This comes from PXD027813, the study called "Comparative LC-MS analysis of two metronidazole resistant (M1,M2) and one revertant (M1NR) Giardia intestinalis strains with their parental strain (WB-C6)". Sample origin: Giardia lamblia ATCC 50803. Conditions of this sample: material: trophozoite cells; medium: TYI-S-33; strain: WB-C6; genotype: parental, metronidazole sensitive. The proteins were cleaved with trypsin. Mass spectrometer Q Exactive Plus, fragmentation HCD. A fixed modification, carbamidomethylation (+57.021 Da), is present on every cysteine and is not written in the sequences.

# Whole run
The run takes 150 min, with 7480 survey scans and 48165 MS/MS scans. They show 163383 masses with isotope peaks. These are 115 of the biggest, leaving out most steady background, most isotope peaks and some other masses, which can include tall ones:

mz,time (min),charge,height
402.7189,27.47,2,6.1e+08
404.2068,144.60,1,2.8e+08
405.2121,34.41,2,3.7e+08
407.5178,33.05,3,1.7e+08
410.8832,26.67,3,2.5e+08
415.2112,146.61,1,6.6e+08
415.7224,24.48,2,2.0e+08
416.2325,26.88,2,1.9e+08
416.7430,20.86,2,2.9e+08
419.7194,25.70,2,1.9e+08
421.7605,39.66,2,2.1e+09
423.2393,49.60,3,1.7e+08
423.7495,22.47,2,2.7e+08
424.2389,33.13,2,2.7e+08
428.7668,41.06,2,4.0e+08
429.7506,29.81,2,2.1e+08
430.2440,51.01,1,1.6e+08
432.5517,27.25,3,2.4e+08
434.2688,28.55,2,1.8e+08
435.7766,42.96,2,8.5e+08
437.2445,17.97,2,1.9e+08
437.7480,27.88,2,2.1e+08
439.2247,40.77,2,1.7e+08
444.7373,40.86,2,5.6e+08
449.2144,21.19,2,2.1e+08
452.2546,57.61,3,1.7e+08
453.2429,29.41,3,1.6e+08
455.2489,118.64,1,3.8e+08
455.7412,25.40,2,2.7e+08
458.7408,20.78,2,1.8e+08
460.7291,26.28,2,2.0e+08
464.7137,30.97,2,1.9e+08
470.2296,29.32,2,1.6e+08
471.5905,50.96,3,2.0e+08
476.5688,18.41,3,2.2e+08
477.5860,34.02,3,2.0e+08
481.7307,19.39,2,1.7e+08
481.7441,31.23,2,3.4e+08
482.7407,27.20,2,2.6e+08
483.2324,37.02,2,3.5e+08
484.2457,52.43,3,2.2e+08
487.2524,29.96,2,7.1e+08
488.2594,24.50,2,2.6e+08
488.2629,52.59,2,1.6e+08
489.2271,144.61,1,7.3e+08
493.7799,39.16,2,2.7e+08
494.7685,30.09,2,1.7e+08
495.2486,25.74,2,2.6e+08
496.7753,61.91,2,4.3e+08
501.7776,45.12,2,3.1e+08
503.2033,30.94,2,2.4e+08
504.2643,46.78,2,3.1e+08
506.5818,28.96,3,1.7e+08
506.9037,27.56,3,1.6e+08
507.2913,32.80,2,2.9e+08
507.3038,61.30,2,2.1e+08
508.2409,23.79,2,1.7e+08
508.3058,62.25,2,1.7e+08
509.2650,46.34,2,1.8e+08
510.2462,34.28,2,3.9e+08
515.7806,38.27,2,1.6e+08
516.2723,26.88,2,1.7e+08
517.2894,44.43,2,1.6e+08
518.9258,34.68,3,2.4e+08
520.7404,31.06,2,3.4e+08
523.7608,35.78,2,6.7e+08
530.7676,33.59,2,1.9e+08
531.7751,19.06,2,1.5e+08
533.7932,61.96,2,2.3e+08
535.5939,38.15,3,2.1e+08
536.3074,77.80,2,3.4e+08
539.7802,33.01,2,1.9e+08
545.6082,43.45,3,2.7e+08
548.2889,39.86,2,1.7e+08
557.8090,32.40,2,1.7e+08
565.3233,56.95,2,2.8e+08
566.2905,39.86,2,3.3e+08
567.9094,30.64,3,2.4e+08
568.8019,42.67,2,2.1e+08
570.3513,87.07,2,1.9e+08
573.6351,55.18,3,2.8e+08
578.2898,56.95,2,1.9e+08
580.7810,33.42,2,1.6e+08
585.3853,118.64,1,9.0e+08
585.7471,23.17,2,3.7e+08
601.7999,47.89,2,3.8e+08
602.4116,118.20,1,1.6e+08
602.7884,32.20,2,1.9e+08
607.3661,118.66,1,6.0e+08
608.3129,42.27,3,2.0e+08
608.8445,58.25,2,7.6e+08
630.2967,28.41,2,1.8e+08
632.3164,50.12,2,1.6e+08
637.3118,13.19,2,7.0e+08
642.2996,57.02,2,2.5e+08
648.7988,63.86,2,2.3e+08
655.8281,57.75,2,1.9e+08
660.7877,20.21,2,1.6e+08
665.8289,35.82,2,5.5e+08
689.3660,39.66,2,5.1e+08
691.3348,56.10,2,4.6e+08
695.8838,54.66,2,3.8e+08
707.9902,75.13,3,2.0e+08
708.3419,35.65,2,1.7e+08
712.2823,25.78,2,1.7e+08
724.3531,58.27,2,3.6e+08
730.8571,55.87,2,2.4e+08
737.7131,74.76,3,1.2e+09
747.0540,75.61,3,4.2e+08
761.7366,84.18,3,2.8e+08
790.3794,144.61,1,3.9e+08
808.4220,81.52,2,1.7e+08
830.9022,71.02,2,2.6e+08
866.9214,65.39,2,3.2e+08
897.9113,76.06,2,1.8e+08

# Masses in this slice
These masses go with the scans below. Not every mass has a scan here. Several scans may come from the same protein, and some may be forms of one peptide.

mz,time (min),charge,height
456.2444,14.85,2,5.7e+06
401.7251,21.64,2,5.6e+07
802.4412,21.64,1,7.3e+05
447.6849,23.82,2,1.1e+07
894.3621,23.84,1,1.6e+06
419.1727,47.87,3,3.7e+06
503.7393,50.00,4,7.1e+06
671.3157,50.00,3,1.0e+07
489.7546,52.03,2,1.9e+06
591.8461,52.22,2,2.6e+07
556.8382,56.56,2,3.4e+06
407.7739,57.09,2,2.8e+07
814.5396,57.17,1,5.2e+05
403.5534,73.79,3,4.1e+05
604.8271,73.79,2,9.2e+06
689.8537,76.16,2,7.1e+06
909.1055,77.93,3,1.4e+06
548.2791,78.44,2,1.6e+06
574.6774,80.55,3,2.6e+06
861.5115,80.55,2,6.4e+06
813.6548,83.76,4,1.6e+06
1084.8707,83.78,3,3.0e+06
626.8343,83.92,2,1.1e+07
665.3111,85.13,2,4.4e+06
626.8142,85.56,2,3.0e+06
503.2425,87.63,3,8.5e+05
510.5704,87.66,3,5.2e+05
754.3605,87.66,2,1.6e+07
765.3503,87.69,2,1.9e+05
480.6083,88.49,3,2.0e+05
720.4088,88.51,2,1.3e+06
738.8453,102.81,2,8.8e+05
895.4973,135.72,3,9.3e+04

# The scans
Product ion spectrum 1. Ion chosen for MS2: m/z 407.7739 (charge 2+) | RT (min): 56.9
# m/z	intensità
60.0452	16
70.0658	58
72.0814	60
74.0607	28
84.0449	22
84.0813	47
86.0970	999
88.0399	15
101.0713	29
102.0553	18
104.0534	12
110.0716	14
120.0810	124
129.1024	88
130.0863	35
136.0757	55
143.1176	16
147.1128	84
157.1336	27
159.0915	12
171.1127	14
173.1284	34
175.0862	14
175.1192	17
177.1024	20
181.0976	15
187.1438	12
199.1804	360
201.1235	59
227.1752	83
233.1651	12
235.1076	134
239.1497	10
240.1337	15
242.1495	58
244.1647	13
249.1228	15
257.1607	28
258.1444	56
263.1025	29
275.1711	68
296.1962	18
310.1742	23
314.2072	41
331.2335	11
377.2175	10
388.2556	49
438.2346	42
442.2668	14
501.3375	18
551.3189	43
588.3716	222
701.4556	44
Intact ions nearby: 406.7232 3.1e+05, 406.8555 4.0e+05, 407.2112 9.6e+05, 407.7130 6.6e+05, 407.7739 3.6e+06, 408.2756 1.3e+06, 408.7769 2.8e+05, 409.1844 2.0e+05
First choice: LLSLLQK [fairly high]; LISLIQK [very low]
Leucine and isoleucine cannot be told apart here.
Protein: RNA helicase (GL50803_0010255, A8B6X3)
Peaks accounted for, assuming the first: y(1) at 147.1128, y(2) at 275.1711, y(3) at 388.2556, y(4) at 501.3375, y(5) at 588.3716, y(6) at 701.4556, b(2) at 227.1752, b(3) at 314.2072, y(1)-H2O at 129.1024, y(1)-NH3 at 130.0863, y(2)-H2O at 257.1607, y(2)-NH3 at 258.1444, b(3)-H2O at 296.1962, a(2) at 199.1804, internal LS-CO at 173.1284, internal LS at 201.1235, internal LQ at 242.1495, internal SLLQ at 442.2668, imm(S) at 60.0452, imm(Q-NH3) at 84.0449, imm(K-NH3) at 84.0813, imm(L/I) at 86.0970, imm(Q) at 101.0713

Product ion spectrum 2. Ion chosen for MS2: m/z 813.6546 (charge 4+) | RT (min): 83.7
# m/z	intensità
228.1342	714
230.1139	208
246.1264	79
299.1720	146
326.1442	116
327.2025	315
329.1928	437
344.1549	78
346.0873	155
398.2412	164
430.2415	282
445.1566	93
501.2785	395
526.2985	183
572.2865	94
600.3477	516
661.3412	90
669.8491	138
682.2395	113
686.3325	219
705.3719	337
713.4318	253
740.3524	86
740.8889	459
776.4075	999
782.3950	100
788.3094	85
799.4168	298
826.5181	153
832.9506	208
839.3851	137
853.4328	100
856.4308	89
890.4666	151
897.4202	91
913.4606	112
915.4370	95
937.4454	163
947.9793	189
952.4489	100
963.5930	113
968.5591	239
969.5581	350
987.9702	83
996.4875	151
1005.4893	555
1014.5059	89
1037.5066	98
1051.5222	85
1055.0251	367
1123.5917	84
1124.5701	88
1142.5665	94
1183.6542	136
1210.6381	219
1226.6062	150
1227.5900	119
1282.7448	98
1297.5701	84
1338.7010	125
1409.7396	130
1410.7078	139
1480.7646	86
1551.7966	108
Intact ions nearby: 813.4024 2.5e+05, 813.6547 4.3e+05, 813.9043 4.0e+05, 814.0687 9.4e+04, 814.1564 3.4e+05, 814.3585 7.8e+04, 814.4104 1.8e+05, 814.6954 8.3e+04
First choice: VQVAQCIGGTQVDDDIAAAQSCHLIVATPGR at M+1 [high]
Protein: RNA helicase (GL50803_0010255, A8B6X3)
Peaks accounted for: y(3) at 329.1928, y(4) at 430.2415, y(5) at 501.2785, y(6) at 600.3477, y(7) at 713.4318, y(8) at 826.5181, y(10) at 1123.5917, y(11) at 1210.6381, y(12) at 1338.7010, y(12)²⁺ at 669.8491, y(13) at 1409.7396, y(13)²⁺ at 705.3719, y(14) at 1480.7646, y(14)²⁺ at 740.8889, y(15) at 1551.7966, y(15)²⁺ at 776.4075, y(16)²⁺ at 832.9506, y(17)²⁺ at 890.4666, y(18)²⁺ at 947.9793, y(19)²⁺ at 1005.4893, y(20)²⁺ at 1055.0251, y(24)²⁺ at 1226.6062, b(2) at 228.1342, b(3) at 327.2025, b(4) at 398.2412, b(5) at 526.2985, b(6) at 686.3325, b(7) at 799.4168, b(8) at 856.4308, b(9) at 913.4606, b(10) at 1014.5059, b(11) at 1142.5665, y(12)-NH3²⁺ at 661.3412, b(7)-NH3 at 782.3950, b(10)-H2O at 996.4875, internal TQ at 230.1139, internal QVA at 299.1720, internal GGTQ at 344.1549, internal DDD at 346.0873, internal VDDD at 445.1566

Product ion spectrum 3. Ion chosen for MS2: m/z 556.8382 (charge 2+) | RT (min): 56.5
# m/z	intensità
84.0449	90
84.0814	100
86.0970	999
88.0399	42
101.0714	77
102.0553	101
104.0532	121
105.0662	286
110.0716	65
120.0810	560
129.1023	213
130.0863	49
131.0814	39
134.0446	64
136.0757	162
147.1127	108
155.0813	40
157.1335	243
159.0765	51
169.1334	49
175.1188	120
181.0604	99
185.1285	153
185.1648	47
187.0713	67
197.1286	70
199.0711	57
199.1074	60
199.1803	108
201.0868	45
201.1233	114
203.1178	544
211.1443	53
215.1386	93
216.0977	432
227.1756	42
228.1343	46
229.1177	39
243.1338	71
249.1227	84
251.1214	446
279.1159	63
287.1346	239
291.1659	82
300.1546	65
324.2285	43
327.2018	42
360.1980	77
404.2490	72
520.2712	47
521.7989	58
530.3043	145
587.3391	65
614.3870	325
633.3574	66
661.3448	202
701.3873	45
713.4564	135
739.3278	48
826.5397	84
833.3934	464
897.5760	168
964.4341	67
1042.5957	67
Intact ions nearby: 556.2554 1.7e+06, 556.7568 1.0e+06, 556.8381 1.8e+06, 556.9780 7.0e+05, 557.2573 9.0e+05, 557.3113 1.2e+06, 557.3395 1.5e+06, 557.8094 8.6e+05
First choice: SQAIVPIISGK [high]
Protein: RNA helicase (GL50803_0010255, A8B6X3)
Peaks accounted for: y(1) at 147.1127, y(3) at 291.1659, y(4) at 404.2490, y(6) at 614.3870, y(7) at 713.4564, y(8) at 826.5397, y(9) at 897.5760, b(2) at 216.0977, b(3) at 287.1346, y(1)-H2O at 129.1023, y(1)-NH3 at 130.0863, b(2)-NH3 at 199.0711, internal PII at 324.2285, imm(Q-NH3) at 84.0449, imm(K-NH3) at 84.0814, imm(L/I) at 86.0970, imm(Q) at 101.0714

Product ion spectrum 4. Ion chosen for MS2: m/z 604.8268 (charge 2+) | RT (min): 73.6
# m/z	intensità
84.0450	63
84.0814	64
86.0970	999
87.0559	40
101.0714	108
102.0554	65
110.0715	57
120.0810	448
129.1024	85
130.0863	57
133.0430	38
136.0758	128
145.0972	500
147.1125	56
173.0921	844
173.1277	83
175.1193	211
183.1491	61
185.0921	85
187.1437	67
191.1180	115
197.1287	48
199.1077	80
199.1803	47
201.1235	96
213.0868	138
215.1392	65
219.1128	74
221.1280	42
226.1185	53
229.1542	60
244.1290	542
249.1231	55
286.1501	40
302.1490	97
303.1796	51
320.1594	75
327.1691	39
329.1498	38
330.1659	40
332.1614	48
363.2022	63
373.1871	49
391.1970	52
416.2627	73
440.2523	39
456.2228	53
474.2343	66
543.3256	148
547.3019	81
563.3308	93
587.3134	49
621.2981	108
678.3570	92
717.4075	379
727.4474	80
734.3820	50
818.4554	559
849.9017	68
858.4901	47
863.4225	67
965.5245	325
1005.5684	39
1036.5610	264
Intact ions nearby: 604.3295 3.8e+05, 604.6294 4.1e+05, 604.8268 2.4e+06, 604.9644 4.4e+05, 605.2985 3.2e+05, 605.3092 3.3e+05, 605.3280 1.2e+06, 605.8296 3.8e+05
First choice: TAAFTIGMLQR [high]
Protein: RNA helicase (GL50803_0010255, A8B6X3)
Peaks accounted for: y(1) at 175.1193, y(2) at 303.1796, y(3) at 416.2627, y(4) at 547.3019, y(6) at 717.4075, y(7) at 818.4554, y(8) at 965.5245, y(9) at 1036.5610, b(2) at 173.0921, b(3) at 244.1290, b(4) at 391.1970, y(2)-NH3 at 286.1501, b(3)-H2O at 226.1185, b(4)-H2O at 373.1871, b(5)-H2O at 474.2343, b(6)-H2O at 587.3134, a(2) at 145.0972, a(4) at 363.2022, internal TI-CO at 187.1437, internal AF-CO at 191.1180, internal TI-H2O at 197.1287, internal TI at 215.1392, internal AF at 219.1128, internal FT-CO at 221.1280, internal FT at 249.1231, internal AFT-H2O at 302.1490, internal AFT at 320.1594, imm(Q-NH3) at 84.0450, imm(L/I) at 86.0970, imm(Q) at 101.0714, imm(F) at 120.0810

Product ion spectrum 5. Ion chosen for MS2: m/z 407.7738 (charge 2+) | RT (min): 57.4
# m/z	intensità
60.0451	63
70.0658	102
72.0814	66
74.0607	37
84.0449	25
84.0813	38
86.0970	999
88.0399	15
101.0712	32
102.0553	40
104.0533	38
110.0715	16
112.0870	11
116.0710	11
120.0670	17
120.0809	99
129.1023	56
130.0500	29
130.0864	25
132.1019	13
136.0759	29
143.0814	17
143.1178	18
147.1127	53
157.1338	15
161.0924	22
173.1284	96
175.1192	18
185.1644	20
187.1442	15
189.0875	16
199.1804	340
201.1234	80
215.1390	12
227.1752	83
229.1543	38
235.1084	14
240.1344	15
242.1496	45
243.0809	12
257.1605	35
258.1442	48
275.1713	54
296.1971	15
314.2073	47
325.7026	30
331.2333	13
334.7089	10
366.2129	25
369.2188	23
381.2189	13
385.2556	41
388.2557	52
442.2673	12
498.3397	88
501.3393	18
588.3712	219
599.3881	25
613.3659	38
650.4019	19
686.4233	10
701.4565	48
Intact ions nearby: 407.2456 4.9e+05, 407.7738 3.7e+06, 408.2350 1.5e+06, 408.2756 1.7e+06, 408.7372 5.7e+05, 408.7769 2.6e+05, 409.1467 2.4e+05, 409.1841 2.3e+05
The same precursor as scan 1. The peaks in common include scan 1's b(2), b(3), y(1), y(2), y(3), y(4), y(5) and y(6).
First choice: LLSLLQK [fairly high]; LISLIQK [very low]
Leucine and isoleucine cannot be told apart here.
Protein: RNA helicase (GL50803_0010255, A8B6X3)
Peaks accounted for, assuming the first: y(1) at 147.1127, y(2) at 275.1713, y(3) at 388.2557, y(4) at 501.3393, y(5) at 588.3712, y(6) at 701.4565, b(2) at 227.1752, b(3) at 314.2073, y(1)-H2O at 129.1023, y(1)-NH3 at 130.0864, y(2)-H2O at 257.1605, y(2)-NH3 at 258.1442, b(3)-H2O at 296.1971, a(2) at 199.1804, internal LS-CO at 173.1284, internal LS at 201.1234, internal LQ at 242.1496, internal SLLQ at 442.2673, imm(S) at 60.0451, imm(Q-NH3) at 84.0449, imm(K-NH3) at 84.0813, imm(L/I) at 86.0970, imm(Q) at 101.0712

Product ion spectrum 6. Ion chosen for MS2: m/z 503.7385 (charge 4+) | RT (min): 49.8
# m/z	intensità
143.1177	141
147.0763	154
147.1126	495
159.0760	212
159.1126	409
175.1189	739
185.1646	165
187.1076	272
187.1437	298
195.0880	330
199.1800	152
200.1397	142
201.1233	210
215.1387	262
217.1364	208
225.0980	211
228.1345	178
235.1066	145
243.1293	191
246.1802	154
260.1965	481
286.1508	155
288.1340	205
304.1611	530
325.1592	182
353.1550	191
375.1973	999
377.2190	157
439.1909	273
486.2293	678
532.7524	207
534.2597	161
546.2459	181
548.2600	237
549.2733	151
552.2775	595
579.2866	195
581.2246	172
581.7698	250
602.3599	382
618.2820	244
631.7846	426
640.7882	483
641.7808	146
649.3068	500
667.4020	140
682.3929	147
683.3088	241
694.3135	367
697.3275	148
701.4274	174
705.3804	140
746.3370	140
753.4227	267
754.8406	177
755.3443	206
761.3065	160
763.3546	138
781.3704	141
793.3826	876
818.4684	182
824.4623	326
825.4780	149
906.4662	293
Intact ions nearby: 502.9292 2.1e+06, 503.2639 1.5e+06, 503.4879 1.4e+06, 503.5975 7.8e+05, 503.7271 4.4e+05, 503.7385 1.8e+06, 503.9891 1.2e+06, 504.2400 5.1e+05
First choice: SAGHTLSCIHSELDQAER at M+1 [low]; SAGHTISCIHSELDQAER at M+1 [low]
Leucine and isoleucine cannot be told apart here.
Protein: RNA helicase (GL50803_0010255, A8B6X3)
Peaks accounted for, assuming the first: y(1) at 175.1189, y(2) at 304.1611, y(3) at 375.1973, y(5) at 618.2820, b(2) at 159.0760, b(4) at 353.1550, b(10)²⁺ at 532.7524, b(12)²⁺ at 640.7882, b(13)²⁺ at 697.3275, b(14)²⁺ at 754.8406, b(15)³⁺ at 546.2459, y(2)-H2O at 286.1508, y(4)-NH3 at 486.2293, y(4)-H2O²⁺ at 243.1293, b(6)-H2O at 549.2733, b(12)-H2O²⁺ at 631.7846, a(4) at 325.1592, b(14)²⁺ isotope at 755.3443

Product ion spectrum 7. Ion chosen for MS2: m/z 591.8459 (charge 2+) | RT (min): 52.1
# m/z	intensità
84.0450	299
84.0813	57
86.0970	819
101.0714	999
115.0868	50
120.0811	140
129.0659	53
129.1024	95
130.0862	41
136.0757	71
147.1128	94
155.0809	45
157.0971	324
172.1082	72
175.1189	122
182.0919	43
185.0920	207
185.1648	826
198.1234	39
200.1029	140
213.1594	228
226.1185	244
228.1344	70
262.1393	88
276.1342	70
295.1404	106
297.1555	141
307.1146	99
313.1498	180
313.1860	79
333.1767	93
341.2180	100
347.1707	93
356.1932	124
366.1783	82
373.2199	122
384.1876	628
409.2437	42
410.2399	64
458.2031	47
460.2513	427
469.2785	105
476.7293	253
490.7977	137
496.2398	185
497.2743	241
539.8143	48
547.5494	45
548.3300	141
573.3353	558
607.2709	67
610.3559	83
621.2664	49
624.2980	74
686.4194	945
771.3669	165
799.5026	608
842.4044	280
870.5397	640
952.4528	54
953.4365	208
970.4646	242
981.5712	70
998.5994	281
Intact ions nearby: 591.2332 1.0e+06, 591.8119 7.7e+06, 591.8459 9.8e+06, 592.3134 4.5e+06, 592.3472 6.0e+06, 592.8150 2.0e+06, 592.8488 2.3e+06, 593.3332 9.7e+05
First choice: SPQAIILSPTR [high]
Protein: RNA helicase (GL50803_0010255, A8B6X3)
Peaks accounted for: y(1) at 175.1189, y(3) at 373.2199, y(4) at 460.2513, y(5) at 573.3353, y(6) at 686.4194, y(7) at 799.5026, y(8) at 870.5397, y(9) at 998.5994, y(10)²⁺ at 548.3300, b(2) at 185.0920, b(3) at 313.1498, b(4) at 384.1876, b(5) at 497.2743, b(6) at 610.3559, y(3)-NH3 at 356.1932, y(9)-NH3 at 981.5712, y(9)-H2O²⁺ at 490.7977, y(10)-NH3²⁺ at 539.8143, b(3)-H2O at 295.1404, b(4)-H2O at 366.1783, a(2) at 157.0971, a(5) at 469.2785, internal QA-CO at 172.1082, internal PQ-CO at 198.1234, internal QA at 200.1029, internal PQ at 226.1185, internal PQA at 297.1555, internal QAI at 313.1860, internal PQAI at 410.2399, imm(Q-NH3) at 84.0450, imm(L/I) at 86.0970, imm(Q) at 101.0714
Likely co-fragmented peptide: LVQAFQYADK (2+), giving y(1) at 147.1128, b(2) at 213.1594, y(2) at 262.1393, y(3) at 333.1767, b(3) at 341.2180, y(4) at 496.2398, y(5) at 624.2980, y(6) at 771.3669, y(7) at 842.4044, y(8) at 970.4646

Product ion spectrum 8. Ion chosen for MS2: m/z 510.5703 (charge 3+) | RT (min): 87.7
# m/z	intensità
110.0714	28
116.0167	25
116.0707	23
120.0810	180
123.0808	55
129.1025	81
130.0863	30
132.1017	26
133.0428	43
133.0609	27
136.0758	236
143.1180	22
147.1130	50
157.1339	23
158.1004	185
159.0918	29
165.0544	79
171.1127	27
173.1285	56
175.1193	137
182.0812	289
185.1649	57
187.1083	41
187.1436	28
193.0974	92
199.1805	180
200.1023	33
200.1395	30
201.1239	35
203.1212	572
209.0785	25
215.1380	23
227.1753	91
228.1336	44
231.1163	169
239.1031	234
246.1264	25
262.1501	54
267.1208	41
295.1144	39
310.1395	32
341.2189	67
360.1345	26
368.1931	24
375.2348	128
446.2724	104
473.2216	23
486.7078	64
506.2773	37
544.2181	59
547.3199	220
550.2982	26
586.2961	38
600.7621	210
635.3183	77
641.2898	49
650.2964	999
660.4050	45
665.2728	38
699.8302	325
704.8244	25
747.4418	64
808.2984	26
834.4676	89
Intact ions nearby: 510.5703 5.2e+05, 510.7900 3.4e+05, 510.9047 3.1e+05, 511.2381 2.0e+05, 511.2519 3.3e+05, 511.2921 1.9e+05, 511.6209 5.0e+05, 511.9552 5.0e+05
First choice: MVVLDEADEMLSR and a sodium ion in place of a proton (+21.982 Da), position not fixed by the fragments [fairly high]
Protein: RNA helicase (GL50803_0010255, A8B6X3)
Peaks accounted for: y(1) at 175.1193, y(2) at 262.1501, y(3) at 375.2348, y(4) at 506.2773, y(5) at 635.3183, y(8)²⁺ at 486.7078, y(9)²⁺ at 544.2181, y(10)²⁺ at 600.7621, y(11)²⁺ at 650.2964, y(12)²⁺ at 699.8302, b(2) at 231.1163, y(11)-H2O²⁺ at 641.2898, a(2) at 203.1212, internal LS-CO at 173.1285, internal LS at 201.1239

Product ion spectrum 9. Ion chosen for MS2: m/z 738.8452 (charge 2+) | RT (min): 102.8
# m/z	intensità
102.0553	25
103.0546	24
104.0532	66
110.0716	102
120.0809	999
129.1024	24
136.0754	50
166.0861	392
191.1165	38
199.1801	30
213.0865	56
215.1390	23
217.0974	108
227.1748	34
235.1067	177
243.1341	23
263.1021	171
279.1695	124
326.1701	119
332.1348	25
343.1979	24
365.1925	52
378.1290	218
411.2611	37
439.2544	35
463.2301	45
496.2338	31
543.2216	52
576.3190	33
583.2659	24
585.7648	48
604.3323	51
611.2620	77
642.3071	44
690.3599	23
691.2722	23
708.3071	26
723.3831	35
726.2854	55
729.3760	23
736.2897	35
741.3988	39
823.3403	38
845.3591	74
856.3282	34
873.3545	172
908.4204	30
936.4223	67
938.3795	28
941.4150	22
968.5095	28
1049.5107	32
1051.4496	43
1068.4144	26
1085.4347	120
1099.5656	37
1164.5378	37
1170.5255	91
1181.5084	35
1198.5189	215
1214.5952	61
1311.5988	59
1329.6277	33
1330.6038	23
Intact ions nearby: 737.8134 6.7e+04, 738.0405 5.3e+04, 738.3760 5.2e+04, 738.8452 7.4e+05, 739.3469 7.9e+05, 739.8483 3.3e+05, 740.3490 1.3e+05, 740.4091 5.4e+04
First choice: FDDMNLHPDLLF [high]
Protein: RNA helicase (GL50803_0010255, A8B6X3)
Peaks accounted for: y(1) at 166.0861, y(2) at 279.1695, y(5) at 604.3323, y(6) at 741.3988, y(8) at 968.5095, y(9) at 1099.5656, y(10) at 1214.5952, y(11) at 1329.6277, b(2) at 263.1021, b(3) at 378.1290, b(6) at 736.2897, b(7) at 873.3545, b(9) at 1085.4347, b(9)²⁺ at 543.2216, b(10) at 1198.5189, b(11) at 1311.5988, y(6)-H2O at 723.3831, b(7)-NH3 at 856.3282, b(9)-NH3 at 1068.4144, a(2) at 235.1067, a(7) at 845.3591, a(10) at 1170.5255, internal LL-CO at 199.1801, internal PD at 213.0865, internal LL at 227.1748, internal PDL at 326.1701, internal NLH at 365.1925, internal PDLL at 439.2544, internal LHPD at 463.2301, internal MNLH at 496.2338, imm(M) at 104.0532, imm(H) at 110.0716, imm(F) at 120.0809

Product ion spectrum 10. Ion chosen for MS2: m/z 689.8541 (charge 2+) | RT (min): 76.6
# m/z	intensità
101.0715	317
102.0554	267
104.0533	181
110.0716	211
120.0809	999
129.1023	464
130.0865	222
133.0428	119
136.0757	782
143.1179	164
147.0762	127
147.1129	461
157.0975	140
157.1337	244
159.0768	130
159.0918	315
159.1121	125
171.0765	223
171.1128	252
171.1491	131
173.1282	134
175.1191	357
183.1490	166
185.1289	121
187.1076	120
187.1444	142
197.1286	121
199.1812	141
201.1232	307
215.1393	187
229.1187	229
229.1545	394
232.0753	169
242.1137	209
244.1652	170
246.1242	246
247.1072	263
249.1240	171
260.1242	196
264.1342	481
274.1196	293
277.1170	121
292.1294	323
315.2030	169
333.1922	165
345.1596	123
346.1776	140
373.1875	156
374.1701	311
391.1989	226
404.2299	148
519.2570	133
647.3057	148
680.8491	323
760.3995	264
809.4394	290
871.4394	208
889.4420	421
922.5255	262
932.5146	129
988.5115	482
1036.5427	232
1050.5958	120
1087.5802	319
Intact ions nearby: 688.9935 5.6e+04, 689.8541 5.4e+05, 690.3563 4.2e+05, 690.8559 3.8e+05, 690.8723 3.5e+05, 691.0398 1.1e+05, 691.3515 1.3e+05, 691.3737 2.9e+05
First choice: QYVVELQDAWK [high]
Protein: RNA helicase (GL50803_0010255, A8B6X3)
Peaks accounted for: y(1) at 147.1129, y(2) at 333.1922, y(3) at 404.2299, y(4) at 519.2570, y(6) at 760.3995, y(7) at 889.4420, y(8) at 988.5115, y(9) at 1087.5802, b(2) at 292.1294, b(3) at 391.1989, y(1)-H2O at 129.1023, y(1)-NH3 at 130.0865, y(7)-H2O at 871.4394, b(2)-H2O at 274.1196, b(3)-H2O at 373.1875, b(3)-NH3 at 374.1701, a(1) at 101.0715, a(2) at 264.1342, p-H2O²⁺ at 680.8491, internal VE-CO at 201.1232, internal VE at 229.1187, imm(E) at 102.0554, imm(Y) at 136.0757, imm(W) at 159.0918

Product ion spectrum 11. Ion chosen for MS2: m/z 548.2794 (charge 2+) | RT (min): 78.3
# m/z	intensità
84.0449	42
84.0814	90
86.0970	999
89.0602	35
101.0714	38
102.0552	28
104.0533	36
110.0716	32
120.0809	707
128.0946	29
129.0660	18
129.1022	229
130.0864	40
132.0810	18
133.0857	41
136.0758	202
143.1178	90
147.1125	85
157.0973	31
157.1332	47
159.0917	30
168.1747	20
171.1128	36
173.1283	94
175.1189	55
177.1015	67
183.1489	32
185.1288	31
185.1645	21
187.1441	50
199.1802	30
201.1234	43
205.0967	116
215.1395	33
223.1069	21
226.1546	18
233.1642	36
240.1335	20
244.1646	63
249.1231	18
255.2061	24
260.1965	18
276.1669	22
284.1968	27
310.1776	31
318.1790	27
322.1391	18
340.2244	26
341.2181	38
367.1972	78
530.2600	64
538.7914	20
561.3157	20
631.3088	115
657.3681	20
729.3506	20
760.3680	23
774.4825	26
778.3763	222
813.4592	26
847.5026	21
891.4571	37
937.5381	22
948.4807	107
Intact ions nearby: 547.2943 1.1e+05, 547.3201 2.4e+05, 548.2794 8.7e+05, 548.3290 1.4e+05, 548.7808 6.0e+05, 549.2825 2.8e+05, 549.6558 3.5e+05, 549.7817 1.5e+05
First choice: FGIFTYGYK [high]
Protein: RNA helicase (GL50803_0010255, A8B6X3)
Peaks accounted for: y(1) at 147.1125, y(2) at 310.1776, y(3) at 367.1972, y(4) at 530.2600, y(5) at 631.3088, y(6) at 778.3763, y(7) at 891.4571, y(8) at 948.4807, b(2) at 205.0967, b(3) at 318.1790, y(1)-H2O at 129.1022, y(1)-NH3 at 130.0864, y(6)-H2O at 760.3680, a(2) at 177.1015, internal GI-CO at 143.1178, internal GI at 171.1128, internal FT at 249.1231, internal TYG at 322.1391, imm(K-NH3) at 84.0814, imm(L/I) at 86.0970, imm(F) at 120.0809, imm(Y) at 136.0758

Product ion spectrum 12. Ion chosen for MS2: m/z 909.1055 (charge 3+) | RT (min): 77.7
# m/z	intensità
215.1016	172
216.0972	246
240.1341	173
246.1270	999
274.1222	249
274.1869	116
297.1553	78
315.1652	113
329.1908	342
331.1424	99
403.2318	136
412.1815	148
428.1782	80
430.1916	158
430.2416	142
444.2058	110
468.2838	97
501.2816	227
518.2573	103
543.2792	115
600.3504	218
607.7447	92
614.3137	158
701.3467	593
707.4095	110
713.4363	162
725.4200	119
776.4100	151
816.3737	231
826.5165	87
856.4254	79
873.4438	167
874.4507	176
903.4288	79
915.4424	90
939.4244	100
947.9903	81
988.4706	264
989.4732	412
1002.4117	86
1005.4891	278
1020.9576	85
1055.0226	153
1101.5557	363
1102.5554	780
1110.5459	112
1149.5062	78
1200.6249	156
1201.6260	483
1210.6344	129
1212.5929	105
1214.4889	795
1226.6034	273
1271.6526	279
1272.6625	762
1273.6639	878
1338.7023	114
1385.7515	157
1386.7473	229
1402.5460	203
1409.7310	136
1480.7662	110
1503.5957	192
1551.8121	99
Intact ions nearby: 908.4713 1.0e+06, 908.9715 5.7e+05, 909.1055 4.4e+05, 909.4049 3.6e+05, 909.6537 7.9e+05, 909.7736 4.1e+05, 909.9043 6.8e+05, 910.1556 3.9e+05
First choice: CIGGTQVDDDIAAAQSCHLIVATPGR [high]
Protein: RNA helicase (GL50803_0010255, A8B6X3)
Peaks accounted for: y(3) at 329.1908, y(4) at 430.2416, y(5) at 501.2816, y(6) at 600.3504, y(7) at 713.4363, y(8) at 826.5165, y(11) at 1210.6344, y(12) at 1338.7023, y(13) at 1409.7310, y(14) at 1480.7662, y(15) at 1551.8121, y(15)²⁺ at 776.4100, y(18)²⁺ at 947.9903, y(19)²⁺ at 1005.4891, y(20)²⁺ at 1055.0226, y(24)²⁺ at 1226.6034, b(2) at 274.1222, b(3) at 331.1424, y(21)-NH3²⁺ at 1110.5459, a(2) at 246.1270, p-NH3³⁺ at 903.4288, internal GGT at 216.0972

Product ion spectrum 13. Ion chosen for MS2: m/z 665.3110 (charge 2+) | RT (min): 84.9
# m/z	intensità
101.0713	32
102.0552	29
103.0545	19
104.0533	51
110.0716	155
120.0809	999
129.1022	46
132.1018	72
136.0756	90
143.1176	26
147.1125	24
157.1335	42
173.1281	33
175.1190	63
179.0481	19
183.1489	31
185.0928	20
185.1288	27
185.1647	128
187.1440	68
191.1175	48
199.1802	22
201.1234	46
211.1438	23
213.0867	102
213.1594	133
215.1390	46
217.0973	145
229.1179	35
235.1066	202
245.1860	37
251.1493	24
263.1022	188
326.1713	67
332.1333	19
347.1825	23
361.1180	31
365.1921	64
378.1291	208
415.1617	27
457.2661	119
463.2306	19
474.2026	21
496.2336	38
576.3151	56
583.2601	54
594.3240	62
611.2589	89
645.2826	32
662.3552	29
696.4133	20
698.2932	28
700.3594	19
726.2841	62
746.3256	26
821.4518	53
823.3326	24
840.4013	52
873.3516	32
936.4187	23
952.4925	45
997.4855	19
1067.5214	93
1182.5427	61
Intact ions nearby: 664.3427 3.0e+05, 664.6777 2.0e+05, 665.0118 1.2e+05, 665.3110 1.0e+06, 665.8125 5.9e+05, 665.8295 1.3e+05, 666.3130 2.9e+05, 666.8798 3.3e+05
Relative to scan 9, the neutral mass is about 147.07 Da lighter. The peaks in common include scan 9's b(2), b(3) and b(7). Moved by the same mass: that scan's y(2) to 132.1018 (y(1) here), y(5) to 457.2661 (y(4) here), y(6) to 594.3240 (y(5) here), y(8) to 821.4518 (y(7) here), y(9) to 952.4925 (y(8) here).
First choice: FDDMNLHPDLL [high]
Protein: RNA helicase (GL50803_0010255, A8B6X3)
Peaks accounted for: y(1) at 132.1018, y(2) at 245.1860, y(4) at 457.2661, y(5) at 594.3240, y(7) at 821.4518, y(8) at 952.4925, y(9) at 1067.5214, y(10) at 1182.5427, b(2) at 263.1022, b(3) at 378.1291, b(7) at 873.3516, y(5)-H2O at 576.3151, y(10)-NH3²⁺ at 583.2601, a(2) at 235.1066, internal PD-CO at 185.0928, internal DL-CO at 201.1234, internal PD at 213.0867, internal DL at 229.1179, internal LH at 251.1493, internal PDL at 326.1713, internal DMN at 361.1180, internal NLH at 365.1921, internal LHPD at 463.2306, internal DMNL at 474.2026, internal MNLH at 496.2336, imm(M) at 104.0533, imm(H) at 110.0716, imm(F) at 120.0809

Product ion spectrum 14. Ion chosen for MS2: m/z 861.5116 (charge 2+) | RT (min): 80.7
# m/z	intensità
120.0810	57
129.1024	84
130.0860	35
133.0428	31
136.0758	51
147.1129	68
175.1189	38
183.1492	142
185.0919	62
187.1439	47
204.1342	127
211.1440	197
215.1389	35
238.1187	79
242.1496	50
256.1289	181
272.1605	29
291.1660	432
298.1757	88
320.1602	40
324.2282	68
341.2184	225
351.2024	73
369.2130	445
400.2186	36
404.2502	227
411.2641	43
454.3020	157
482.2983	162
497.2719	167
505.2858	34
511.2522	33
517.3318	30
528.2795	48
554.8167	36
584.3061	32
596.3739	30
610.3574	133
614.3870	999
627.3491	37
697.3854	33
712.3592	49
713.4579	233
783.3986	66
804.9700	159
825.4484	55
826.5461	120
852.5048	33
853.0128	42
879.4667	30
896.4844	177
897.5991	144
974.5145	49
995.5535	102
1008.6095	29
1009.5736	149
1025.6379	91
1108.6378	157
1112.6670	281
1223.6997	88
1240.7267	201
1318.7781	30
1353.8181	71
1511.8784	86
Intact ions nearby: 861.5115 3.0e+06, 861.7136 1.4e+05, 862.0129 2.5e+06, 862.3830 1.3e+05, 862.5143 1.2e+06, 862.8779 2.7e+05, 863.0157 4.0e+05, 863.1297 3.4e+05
Relative to scan 3, the neutral mass is about 609.35 Da heavier. The peaks in common include scan 3's y(1), y(3), y(4), y(6), y(7) and y(8). Moved by the same mass: that scan's b(2) to 825.4484 (b(8) here), b(3) to 896.4844 (b(9) here).
First choice: IPSAIQSQAIVPIISGK [high]
Protein: RNA helicase (GL50803_0010255, A8B6X3)
Peaks accounted for: y(1) at 147.1129, y(2) at 204.1342, y(3) at 291.1660, y(4) at 404.2502, y(5) at 517.3318, y(6) at 614.3870, y(7) at 713.4579, y(8) at 826.5461, y(10) at 1025.6379, y(11) at 1112.6670, y(12) at 1240.7267, y(13) at 1353.8181, y(15) at 1511.8784, y(16)²⁺ at 804.9700, b(2) at 211.1440, b(3) at 298.1757, b(4) at 369.2130, b(5) at 482.2983, b(6) at 610.3574, b(7) at 697.3854, b(8) at 825.4484, b(9) at 896.4844, b(10) at 1009.5736, b(11) at 1108.6378, b(13) at 1318.7781, y(1)-H2O at 129.1024, y(1)-NH3 at 130.0860, y(6)-H2O at 596.3739, y(10)-NH3 at 1008.6095, y(12)-NH3 at 1223.6997, b(4)-H2O at 351.2024, b(9)-NH3 at 879.4667, a(2) at 183.1492, a(4) at 341.2184, a(5) at 454.3020, p-H2O²⁺ at 852.5048, internal PS at 185.0919, internal PSA-H2O at 238.1187, internal IQ at 242.1496, internal PSA at 256.1289, internal SAI at 272.1605, internal PII at 324.2282, internal SAIQ at 400.2186, internal PSAIQ at 497.2719, internal PSAIQS at 584.3061, p-H2O²⁺ isotope at 853.0128

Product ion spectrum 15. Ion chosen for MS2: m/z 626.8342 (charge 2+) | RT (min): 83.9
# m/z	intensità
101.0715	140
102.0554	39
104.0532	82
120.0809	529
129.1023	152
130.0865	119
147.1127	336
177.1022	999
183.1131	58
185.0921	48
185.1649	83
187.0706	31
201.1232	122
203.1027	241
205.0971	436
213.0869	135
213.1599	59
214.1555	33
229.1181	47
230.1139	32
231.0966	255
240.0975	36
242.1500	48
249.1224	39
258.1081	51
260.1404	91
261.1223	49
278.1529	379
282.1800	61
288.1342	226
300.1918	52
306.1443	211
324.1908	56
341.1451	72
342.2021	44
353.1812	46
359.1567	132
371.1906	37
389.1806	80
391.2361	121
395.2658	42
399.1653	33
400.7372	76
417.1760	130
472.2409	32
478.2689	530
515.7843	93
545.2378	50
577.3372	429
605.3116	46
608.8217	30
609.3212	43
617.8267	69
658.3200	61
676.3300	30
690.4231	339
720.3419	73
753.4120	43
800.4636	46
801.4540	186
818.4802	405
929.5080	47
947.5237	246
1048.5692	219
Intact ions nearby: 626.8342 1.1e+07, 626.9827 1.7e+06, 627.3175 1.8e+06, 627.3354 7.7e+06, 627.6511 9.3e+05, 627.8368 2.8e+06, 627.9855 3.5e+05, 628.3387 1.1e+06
First choice: GFTEQIVSIMK [high]
Protein: RNA helicase (GL50803_0010255, A8B6X3)
Peaks accounted for: y(1) at 147.1127, y(2) at 278.1529, y(3) at 391.2361, y(4) at 478.2689, y(5) at 577.3372, y(6) at 690.4231, y(7) at 818.4802, y(8) at 947.5237, y(9) at 1048.5692, b(2) at 205.0971, b(3) at 306.1443, b(6) at 676.3300, y(1)-H2O at 129.1023, y(1)-NH3 at 130.0865, y(2)-H2O at 260.1404, y(7)-H2O at 800.4636, y(7)-NH3 at 801.4540, y(7)-H2O²⁺ at 400.7372, y(8)-H2O at 929.5080, y(9)-H2O²⁺ at 515.7843, b(3)-H2O at 288.1342, b(4)-H2O at 417.1760, b(5)-H2O at 545.2378, b(6)-H2O at 658.3200, a(2) at 177.1022, p-H2O²⁺ at 617.8267, internal SI-H2O at 183.1131, internal IV-CO at 185.1649, internal SI at 201.1232, internal TE-CO at 203.1027, internal TE-H2O at 213.0869, internal IV at 213.1599, internal QI-CO at 214.1555, internal EQ-CO at 230.1139, internal TE at 231.0966, internal EQ-H2O at 240.0975, internal QI at 242.1500, internal FT at 249.1224, internal EQ at 258.1081, internal IVS-H2O at 282.1800, internal IVS at 300.1918, internal TEQ-H2O at 341.1451, internal EQI-H2O at 353.1812, internal TEQ at 359.1567, internal EQI at 371.1906, internal TEQI at 472.2409, imm(Q) at 101.0715, imm(E) at 102.0554, imm(M) at 104.0532, imm(F) at 120.0809

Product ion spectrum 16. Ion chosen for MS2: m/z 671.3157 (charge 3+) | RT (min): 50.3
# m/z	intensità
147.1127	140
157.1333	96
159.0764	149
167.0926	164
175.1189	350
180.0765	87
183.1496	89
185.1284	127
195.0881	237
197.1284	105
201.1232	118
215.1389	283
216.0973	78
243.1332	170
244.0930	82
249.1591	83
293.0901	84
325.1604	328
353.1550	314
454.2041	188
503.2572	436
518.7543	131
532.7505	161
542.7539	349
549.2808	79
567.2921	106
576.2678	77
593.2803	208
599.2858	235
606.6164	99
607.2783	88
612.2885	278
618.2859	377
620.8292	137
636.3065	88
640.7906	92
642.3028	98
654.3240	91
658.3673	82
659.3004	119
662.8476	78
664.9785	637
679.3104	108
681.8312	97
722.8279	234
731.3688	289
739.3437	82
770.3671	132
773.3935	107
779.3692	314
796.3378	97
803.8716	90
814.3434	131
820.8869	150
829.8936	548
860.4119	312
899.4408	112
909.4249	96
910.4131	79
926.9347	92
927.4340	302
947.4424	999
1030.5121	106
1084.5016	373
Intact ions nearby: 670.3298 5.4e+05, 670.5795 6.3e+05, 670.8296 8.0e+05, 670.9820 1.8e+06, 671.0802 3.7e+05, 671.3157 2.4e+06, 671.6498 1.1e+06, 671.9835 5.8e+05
First choice: SAGHTLSCIHSELDQAER at M+1 [low]; SAGHTISCIHSELDQAER at M+1 [low]
Leucine and isoleucine cannot be told apart here.
Protein: RNA helicase (GL50803_0010255, A8B6X3)
Peaks accounted for, assuming the first: y(1) at 175.1189, y(4) at 503.2572, y(5) at 618.2859, y(6) at 731.3688, y(7) at 860.4119, y(8) at 947.4424, y(9) at 1084.5016, y(9)²⁺ at 542.7539, y(11)²⁺ at 679.3104, y(12)²⁺ at 722.8279, y(13)²⁺ at 779.3692, y(14)²⁺ at 829.8936, y(15)³⁺ at 599.2858, y(16)²⁺ at 926.9347, b(2) at 159.0764, b(3) at 216.0973, b(4) at 353.1550, b(5) at 454.2041, b(6) at 567.2921, b(7) at 654.3240, b(8) at 814.3434, b(9) at 927.4340, b(10)²⁺ at 532.7505, b(11)²⁺ at 576.2678, b(12)²⁺ at 640.7906, y(13)-H2O²⁺ at 770.3671, y(14)-H2O²⁺ at 820.8869, b(6)-H2O at 549.2808, b(7)-H2O at 636.3065, b(8)-H2O at 796.3378, b(9)-H2O at 909.4249, a(4) at 325.1604, a(9) at 899.4408, p-H2O³⁺ at 664.9785, internal GH-CO at 167.0926, internal GH at 195.0881, internal TL-H2O at 197.1284, internal LS at 201.1232, internal TL at 215.1389, internal EL at 243.1332, internal DQ at 244.0930

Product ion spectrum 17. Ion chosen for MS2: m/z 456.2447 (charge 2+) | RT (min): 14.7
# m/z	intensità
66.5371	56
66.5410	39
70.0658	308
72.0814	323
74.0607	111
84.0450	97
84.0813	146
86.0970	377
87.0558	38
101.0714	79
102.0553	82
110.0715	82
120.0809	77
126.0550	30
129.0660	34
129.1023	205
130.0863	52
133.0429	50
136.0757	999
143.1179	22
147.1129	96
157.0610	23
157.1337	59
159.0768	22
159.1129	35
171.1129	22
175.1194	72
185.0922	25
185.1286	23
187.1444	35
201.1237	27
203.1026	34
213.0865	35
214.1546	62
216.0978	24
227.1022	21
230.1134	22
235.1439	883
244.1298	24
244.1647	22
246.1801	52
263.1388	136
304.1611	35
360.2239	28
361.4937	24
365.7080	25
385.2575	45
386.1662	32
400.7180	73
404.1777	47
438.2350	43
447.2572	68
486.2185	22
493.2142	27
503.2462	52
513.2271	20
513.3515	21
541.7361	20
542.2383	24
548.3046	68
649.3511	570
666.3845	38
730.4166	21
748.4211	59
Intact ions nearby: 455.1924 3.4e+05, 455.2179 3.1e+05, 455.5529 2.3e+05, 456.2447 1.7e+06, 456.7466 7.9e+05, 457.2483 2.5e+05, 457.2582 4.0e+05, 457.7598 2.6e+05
First choice: YVTTSNVK [high]
Protein: RNA helicase (GL50803_0010255, A8B6X3)
Peaks accounted for: y(1) at 147.1129, y(2) at 246.1801, y(3) at 360.2239, y(4) at 447.2572, y(5) at 548.3046, y(6) at 649.3511, y(7) at 748.4211, b(2) at 263.1388, y(1)-H2O at 129.1023, y(1)-NH3 at 130.0863, y(7)-H2O at 730.4166, y(7)-H2O²⁺ at 365.7080, a(2) at 235.1439, internal TT-H2O at 185.0922, internal VT at 201.1237, internal TT at 203.1026, internal TTSN at 404.1777, imm(V) at 72.0814, imm(T) at 74.0607, imm(K-NH3) at 84.0813, imm(N) at 87.0558, imm(Y) at 136.0757

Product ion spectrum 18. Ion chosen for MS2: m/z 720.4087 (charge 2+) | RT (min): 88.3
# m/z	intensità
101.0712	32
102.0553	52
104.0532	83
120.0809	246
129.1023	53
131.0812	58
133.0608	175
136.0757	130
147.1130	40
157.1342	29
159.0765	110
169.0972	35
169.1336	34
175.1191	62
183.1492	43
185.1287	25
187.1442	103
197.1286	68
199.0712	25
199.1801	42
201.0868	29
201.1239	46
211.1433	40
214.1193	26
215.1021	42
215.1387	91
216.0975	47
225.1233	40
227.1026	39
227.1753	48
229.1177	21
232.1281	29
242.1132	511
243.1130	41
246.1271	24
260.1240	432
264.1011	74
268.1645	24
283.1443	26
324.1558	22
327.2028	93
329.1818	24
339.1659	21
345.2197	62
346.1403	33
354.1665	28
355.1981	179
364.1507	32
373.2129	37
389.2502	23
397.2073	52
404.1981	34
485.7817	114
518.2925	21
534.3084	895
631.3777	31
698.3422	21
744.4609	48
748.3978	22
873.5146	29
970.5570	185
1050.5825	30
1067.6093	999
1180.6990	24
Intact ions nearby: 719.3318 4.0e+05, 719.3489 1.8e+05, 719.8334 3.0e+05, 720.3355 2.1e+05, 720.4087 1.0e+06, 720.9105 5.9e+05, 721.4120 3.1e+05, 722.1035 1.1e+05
First choice: SATLPPEILELTR [high]
Protein: RNA helicase (GL50803_0010255, A8B6X3)
Peaks accounted for: y(1) at 175.1191, y(3) at 389.2502, y(4) at 518.2925, y(5) at 631.3777, y(6) at 744.4609, y(8) at 970.5570, y(8)²⁺ at 485.7817, y(9) at 1067.6093, y(9)²⁺ at 534.3084, y(10) at 1180.6990, b(2) at 159.0765, b(3) at 260.1240, y(9)-NH3 at 1050.5825, b(3)-H2O at 242.1132, b(4)-H2O at 355.1981, a(2) at 131.0812, a(3) at 232.1281, internal LP-CO at 183.1492, internal TL-CO at 187.1442, internal TL-H2O at 197.1286, internal IL-CO at 199.1801, internal LP at 211.1433, internal TL at 215.1387, internal PE at 227.1026, internal IL at 227.1753, internal PPE at 324.1558, imm(E) at 102.0553

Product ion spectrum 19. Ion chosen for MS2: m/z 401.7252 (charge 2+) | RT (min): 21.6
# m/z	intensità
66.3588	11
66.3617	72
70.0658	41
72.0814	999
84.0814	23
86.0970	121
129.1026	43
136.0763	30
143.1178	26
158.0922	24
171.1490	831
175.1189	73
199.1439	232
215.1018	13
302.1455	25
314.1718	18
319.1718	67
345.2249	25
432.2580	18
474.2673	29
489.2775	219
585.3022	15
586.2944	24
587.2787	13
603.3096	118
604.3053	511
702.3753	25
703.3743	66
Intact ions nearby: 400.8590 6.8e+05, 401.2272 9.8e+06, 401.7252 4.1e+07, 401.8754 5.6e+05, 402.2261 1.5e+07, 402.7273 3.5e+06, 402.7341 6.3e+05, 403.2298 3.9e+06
First choice: VVDGIGSR [high]
Protein: RNA helicase (GL50803_0010255, A8B6X3)
Peaks accounted for: y(1) at 175.1189, y(3) at 319.1718, y(4) at 432.2580, y(5) at 489.2775, y(6) at 604.3053, y(7) at 703.3743, b(2) at 199.1439, b(3) at 314.1718, y(1)-NH3 at 158.0922, y(3)-NH3 at 302.1455, y(6)-H2O at 586.2944, y(6)-NH3 at 587.2787, a(2) at 171.1490, internal VD at 215.1018, imm(V) at 72.0814, imm(L/I) at 86.0970

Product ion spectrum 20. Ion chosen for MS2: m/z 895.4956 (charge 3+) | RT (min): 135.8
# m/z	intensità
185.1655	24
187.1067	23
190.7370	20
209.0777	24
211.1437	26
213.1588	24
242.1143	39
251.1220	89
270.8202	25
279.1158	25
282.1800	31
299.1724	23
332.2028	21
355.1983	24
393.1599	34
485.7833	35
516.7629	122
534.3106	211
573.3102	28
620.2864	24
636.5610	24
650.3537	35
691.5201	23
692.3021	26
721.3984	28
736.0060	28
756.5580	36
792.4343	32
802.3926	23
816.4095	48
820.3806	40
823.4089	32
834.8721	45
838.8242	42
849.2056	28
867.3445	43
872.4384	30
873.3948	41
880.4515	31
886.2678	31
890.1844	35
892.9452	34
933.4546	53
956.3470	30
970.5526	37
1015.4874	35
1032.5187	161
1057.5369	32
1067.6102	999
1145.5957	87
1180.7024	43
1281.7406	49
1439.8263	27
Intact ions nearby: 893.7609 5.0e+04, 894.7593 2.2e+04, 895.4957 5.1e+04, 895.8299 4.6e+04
First choice: FMNADIQIVLVSATLPPEILELTR at M+1 [high]
Protein: RNA helicase (GL50803_0010255, A8B6X3)
Peaks accounted for: y(8) at 970.5526, y(8)²⁺ at 485.7833, y(9) at 1067.6102, y(9)²⁺ at 534.3106, y(10) at 1180.7024, y(11) at 1281.7406, y(13) at 1439.8263, b(2) at 279.1158, b(3) at 393.1599, b(6) at 692.3021, b(7) at 820.3806, b(8) at 933.4546, b(9) at 1032.5187, b(10) at 1145.5957, b(9)-NH3 at 1015.4874, a(2) at 251.1220, internal IV-CO at 185.1655, internal VS at 187.1067, internal LP at 211.1437, internal IV at 213.1588

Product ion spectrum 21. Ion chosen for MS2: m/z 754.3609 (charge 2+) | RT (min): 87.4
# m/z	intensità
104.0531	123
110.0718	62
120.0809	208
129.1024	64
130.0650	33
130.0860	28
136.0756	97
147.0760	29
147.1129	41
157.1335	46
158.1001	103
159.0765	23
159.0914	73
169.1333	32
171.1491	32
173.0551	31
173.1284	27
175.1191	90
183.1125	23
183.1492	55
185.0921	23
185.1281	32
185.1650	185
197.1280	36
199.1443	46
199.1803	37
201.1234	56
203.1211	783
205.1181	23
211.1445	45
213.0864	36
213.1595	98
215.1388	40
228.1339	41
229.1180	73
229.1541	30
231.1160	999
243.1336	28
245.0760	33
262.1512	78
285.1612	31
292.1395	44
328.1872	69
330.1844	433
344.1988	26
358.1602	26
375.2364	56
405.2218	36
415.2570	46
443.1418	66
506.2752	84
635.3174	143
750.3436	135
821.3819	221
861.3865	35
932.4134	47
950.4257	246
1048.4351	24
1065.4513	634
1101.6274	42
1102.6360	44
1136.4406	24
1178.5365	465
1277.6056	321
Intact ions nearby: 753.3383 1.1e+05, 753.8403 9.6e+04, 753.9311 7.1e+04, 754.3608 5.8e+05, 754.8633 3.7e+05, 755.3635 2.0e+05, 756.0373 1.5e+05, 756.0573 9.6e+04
Against scan 8, this peptide measures about 21.98 Da lighter. Shared peaks include that scan's b(2), y(1), y(2), y(3), y(4) and y(5).
First choice: MVVLDEADEMLSR [high]
Protein: RNA helicase (GL50803_0010255, A8B6X3)
Peaks accounted for: y(1) at 175.1191, y(2) at 262.1512, y(3) at 375.2364, y(4) at 506.2752, y(5) at 635.3174, y(6) at 750.3436, y(7) at 821.3819, y(8) at 950.4257, y(9) at 1065.4513, y(10) at 1178.5365, y(11) at 1277.6056, b(2) at 231.1160, b(3) at 330.1844, y(8)-H2O at 932.4134, a(2) at 203.1211, internal VV-CO at 171.1491, internal LS-CO at 173.1284, internal LS-H2O at 183.1125, internal VL-CO at 185.1650, internal VV at 199.1443, internal LS at 201.1234, internal VL at 213.1595, internal LD at 229.1180, internal DE at 245.0760, internal VLD at 328.1872, internal LDE at 358.1602, imm(M) at 104.0531

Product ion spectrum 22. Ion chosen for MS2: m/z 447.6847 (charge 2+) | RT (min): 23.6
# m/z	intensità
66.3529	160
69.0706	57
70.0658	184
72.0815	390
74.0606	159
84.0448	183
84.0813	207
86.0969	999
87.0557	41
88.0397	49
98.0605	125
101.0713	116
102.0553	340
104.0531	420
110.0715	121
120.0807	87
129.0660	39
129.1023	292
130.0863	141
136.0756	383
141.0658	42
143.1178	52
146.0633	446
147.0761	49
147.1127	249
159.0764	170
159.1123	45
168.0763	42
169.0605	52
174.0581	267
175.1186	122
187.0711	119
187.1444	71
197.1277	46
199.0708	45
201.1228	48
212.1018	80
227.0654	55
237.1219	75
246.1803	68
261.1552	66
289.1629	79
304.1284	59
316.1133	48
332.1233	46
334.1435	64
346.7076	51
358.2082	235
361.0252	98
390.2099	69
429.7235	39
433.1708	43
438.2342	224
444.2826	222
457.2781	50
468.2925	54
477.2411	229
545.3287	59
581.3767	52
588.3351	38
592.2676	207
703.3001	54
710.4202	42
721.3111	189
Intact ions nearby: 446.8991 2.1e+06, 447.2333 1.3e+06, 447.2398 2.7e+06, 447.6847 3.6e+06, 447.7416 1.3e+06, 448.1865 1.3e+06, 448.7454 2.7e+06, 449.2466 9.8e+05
First choice: [+42.0106]-MEDSTNR [high]
Protein: RNA helicase (GL50803_0010255, A8B6X3)
Peaks accounted for: y(1) at 175.1186, y(2) at 289.1629, y(3) at 390.2099, y(4) at 477.2411, y(5) at 592.2676, y(6) at 721.3111, b(1) at 174.0581, y(6)-H2O at 703.3001, a(1) at 146.0633, imm(T) at 74.0606, imm(E-H2O) at 84.0448, imm(N) at 87.0557, imm(D) at 88.0397, imm(E) at 102.0553, imm(M) at 104.0531

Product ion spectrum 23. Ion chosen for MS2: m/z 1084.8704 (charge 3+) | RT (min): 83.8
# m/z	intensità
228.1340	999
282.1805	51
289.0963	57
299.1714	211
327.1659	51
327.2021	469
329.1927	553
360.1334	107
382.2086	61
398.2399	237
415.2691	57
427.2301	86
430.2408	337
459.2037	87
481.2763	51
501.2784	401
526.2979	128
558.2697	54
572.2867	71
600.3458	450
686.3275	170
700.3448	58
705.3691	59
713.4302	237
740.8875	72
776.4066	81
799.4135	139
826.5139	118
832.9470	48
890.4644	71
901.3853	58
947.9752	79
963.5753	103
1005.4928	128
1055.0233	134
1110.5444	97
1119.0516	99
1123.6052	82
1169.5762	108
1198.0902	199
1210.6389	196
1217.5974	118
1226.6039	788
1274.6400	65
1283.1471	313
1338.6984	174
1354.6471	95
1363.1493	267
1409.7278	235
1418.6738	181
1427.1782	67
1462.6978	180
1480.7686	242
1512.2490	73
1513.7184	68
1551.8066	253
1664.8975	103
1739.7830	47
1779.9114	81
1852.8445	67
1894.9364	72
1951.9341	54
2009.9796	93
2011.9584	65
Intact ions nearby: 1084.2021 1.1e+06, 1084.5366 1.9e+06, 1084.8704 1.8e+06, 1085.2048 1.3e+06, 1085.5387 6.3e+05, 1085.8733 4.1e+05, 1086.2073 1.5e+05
First choice: VQVAQCIGGTQVDDDIAAAQSCHLIVATPGR at M+2 [high]
Protein: RNA helicase (GL50803_0010255, A8B6X3)
Peaks accounted for: y(3) at 329.1927, y(4) at 430.2408, y(5) at 501.2784, y(6) at 600.3458, y(7) at 713.4302, y(8) at 826.5139, y(9) at 963.5753, y(10) at 1123.6052, y(11) at 1210.6389, y(12) at 1338.6984, y(13) at 1409.7278, y(13)²⁺ at 705.3691, y(14) at 1480.7686, y(14)²⁺ at 740.8875, y(15) at 1551.8066, y(15)²⁺ at 776.4066, y(16) at 1664.8975, y(16)²⁺ at 832.9470, y(17) at 1779.9114, y(17)²⁺ at 890.4644, y(18) at 1894.9364, y(18)²⁺ at 947.9752, y(19) at 2009.9796, y(19)²⁺ at 1005.4928, y(20)²⁺ at 1055.0233, y(21)²⁺ at 1119.0516, y(22)²⁺ at 1169.5762, y(23)²⁺ at 1198.0902, y(24)²⁺ at 1226.6039, y(25)²⁺ at 1283.1471, y(26)²⁺ at 1363.1493, y(27)²⁺ at 1427.1782, y(28)²⁺ at 1462.6978, y(29)²⁺ at 1512.2490, b(2) at 228.1340, b(3) at 327.2021, b(4) at 398.2399, b(5) at 526.2979, b(6) at 686.3275, b(7) at 799.4135, y(21)-NH3²⁺ at 1110.5444, y(24)-H2O²⁺ at 1217.5974, y(26)-NH3²⁺ at 1354.6471, y(27)-NH3²⁺ at 1418.6738, internal QC at 289.0963, internal QVA at 299.1714, internal ATPG at 327.1659, internal AQC at 360.1334, internal QVAQ at 427.2301, internal VAQC at 459.2037

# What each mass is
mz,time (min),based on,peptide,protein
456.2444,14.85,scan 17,YVTTSNVK,RNA helicase (A8B6X3)
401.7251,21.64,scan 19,VVDGIGSR,RNA helicase (A8B6X3)
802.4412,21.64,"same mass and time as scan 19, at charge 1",VVDGIGSR,RNA helicase (A8B6X3)
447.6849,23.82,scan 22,[+42.0106]-MEDSTNR,RNA helicase (A8B6X3)
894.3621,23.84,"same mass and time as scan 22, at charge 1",[+42.0106]-MEDSTNR,RNA helicase (A8B6X3)
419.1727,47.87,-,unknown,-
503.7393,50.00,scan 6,SAGHTLSCIHSELDQAER at M+1 (I or L uncertain),RNA helicase (A8B6X3)
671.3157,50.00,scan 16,SAGHTLSCIHSELDQAER at M+1 (I or L uncertain),RNA helicase (A8B6X3)
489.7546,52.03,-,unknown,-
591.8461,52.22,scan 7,SPQAIILSPTR,RNA helicase (A8B6X3)
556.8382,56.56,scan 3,SQAIVPIISGK,RNA helicase (A8B6X3)
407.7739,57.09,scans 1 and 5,LLSLLQK,RNA helicase (A8B6X3)
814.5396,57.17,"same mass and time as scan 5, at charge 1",LLSLLQK,RNA helicase (A8B6X3)
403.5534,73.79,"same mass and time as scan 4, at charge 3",TAAFTIGMLQR,RNA helicase (A8B6X3)
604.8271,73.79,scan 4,TAAFTIGMLQR,RNA helicase (A8B6X3)
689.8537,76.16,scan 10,QYVVELQDAWK,RNA helicase (A8B6X3)
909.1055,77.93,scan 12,CIGGTQVDDDIAAAQSCHLIVATPGR,RNA helicase (A8B6X3)
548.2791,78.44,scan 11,FGIFTYGYK,RNA helicase (A8B6X3)
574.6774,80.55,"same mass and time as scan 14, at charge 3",IPSAIQSQAIVPIISGK,RNA helicase (A8B6X3)
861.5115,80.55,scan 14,IPSAIQSQAIVPIISGK,RNA helicase (A8B6X3)
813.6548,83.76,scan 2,VQVAQCIGGTQVDDDIAAAQSCHLIVATPGR at M+1,RNA helicase (A8B6X3)
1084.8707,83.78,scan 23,VQVAQCIGGTQVDDDIAAAQSCHLIVATPGR at M+2,RNA helicase (A8B6X3)
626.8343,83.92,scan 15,GFTEQIVSIMK,RNA helicase (A8B6X3)
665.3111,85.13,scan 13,FDDMNLHPDLL,RNA helicase (A8B6X3)
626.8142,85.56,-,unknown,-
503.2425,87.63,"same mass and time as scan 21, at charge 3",MVVLDEADEMLSR,RNA helicase (A8B6X3)
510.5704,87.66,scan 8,"MVVLDEADEMLSR, carrying a sodium ion in place of a proton (+21.982 Da) at an undetermined site",RNA helicase (A8B6X3)
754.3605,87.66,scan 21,MVVLDEADEMLSR,RNA helicase (A8B6X3)
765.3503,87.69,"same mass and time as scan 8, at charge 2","MVVLDEADEMLSR plus a sodium ion in place of a proton (+21.982 Da), site not determined",RNA helicase (A8B6X3)
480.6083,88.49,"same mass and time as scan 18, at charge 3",SATLPPEILELTR,RNA helicase (A8B6X3)
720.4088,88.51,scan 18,SATLPPEILELTR,RNA helicase (A8B6X3)
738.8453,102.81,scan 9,FDDMNLHPDLLF,RNA helicase (A8B6X3)
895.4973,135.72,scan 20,FMNADIQIVLVSATLPPEILELTR at M+1,RNA helicase (A8B6X3)

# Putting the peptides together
- Scans 1, 2, 3, 4, 5, 6, 7, 8, 9, 10, 11, 12, 13, 14, 15, 16, 17, 18, 19, 20, 21, 22 and 23: 19 peptides of RNA helicase (GL50803_0010255, A8B6X3). These scans cover residues 1-7, 22-58, 71-81, 88-98, 107-114, 117-154, 156-211, 234-244 and 279-296 of its 391 residues.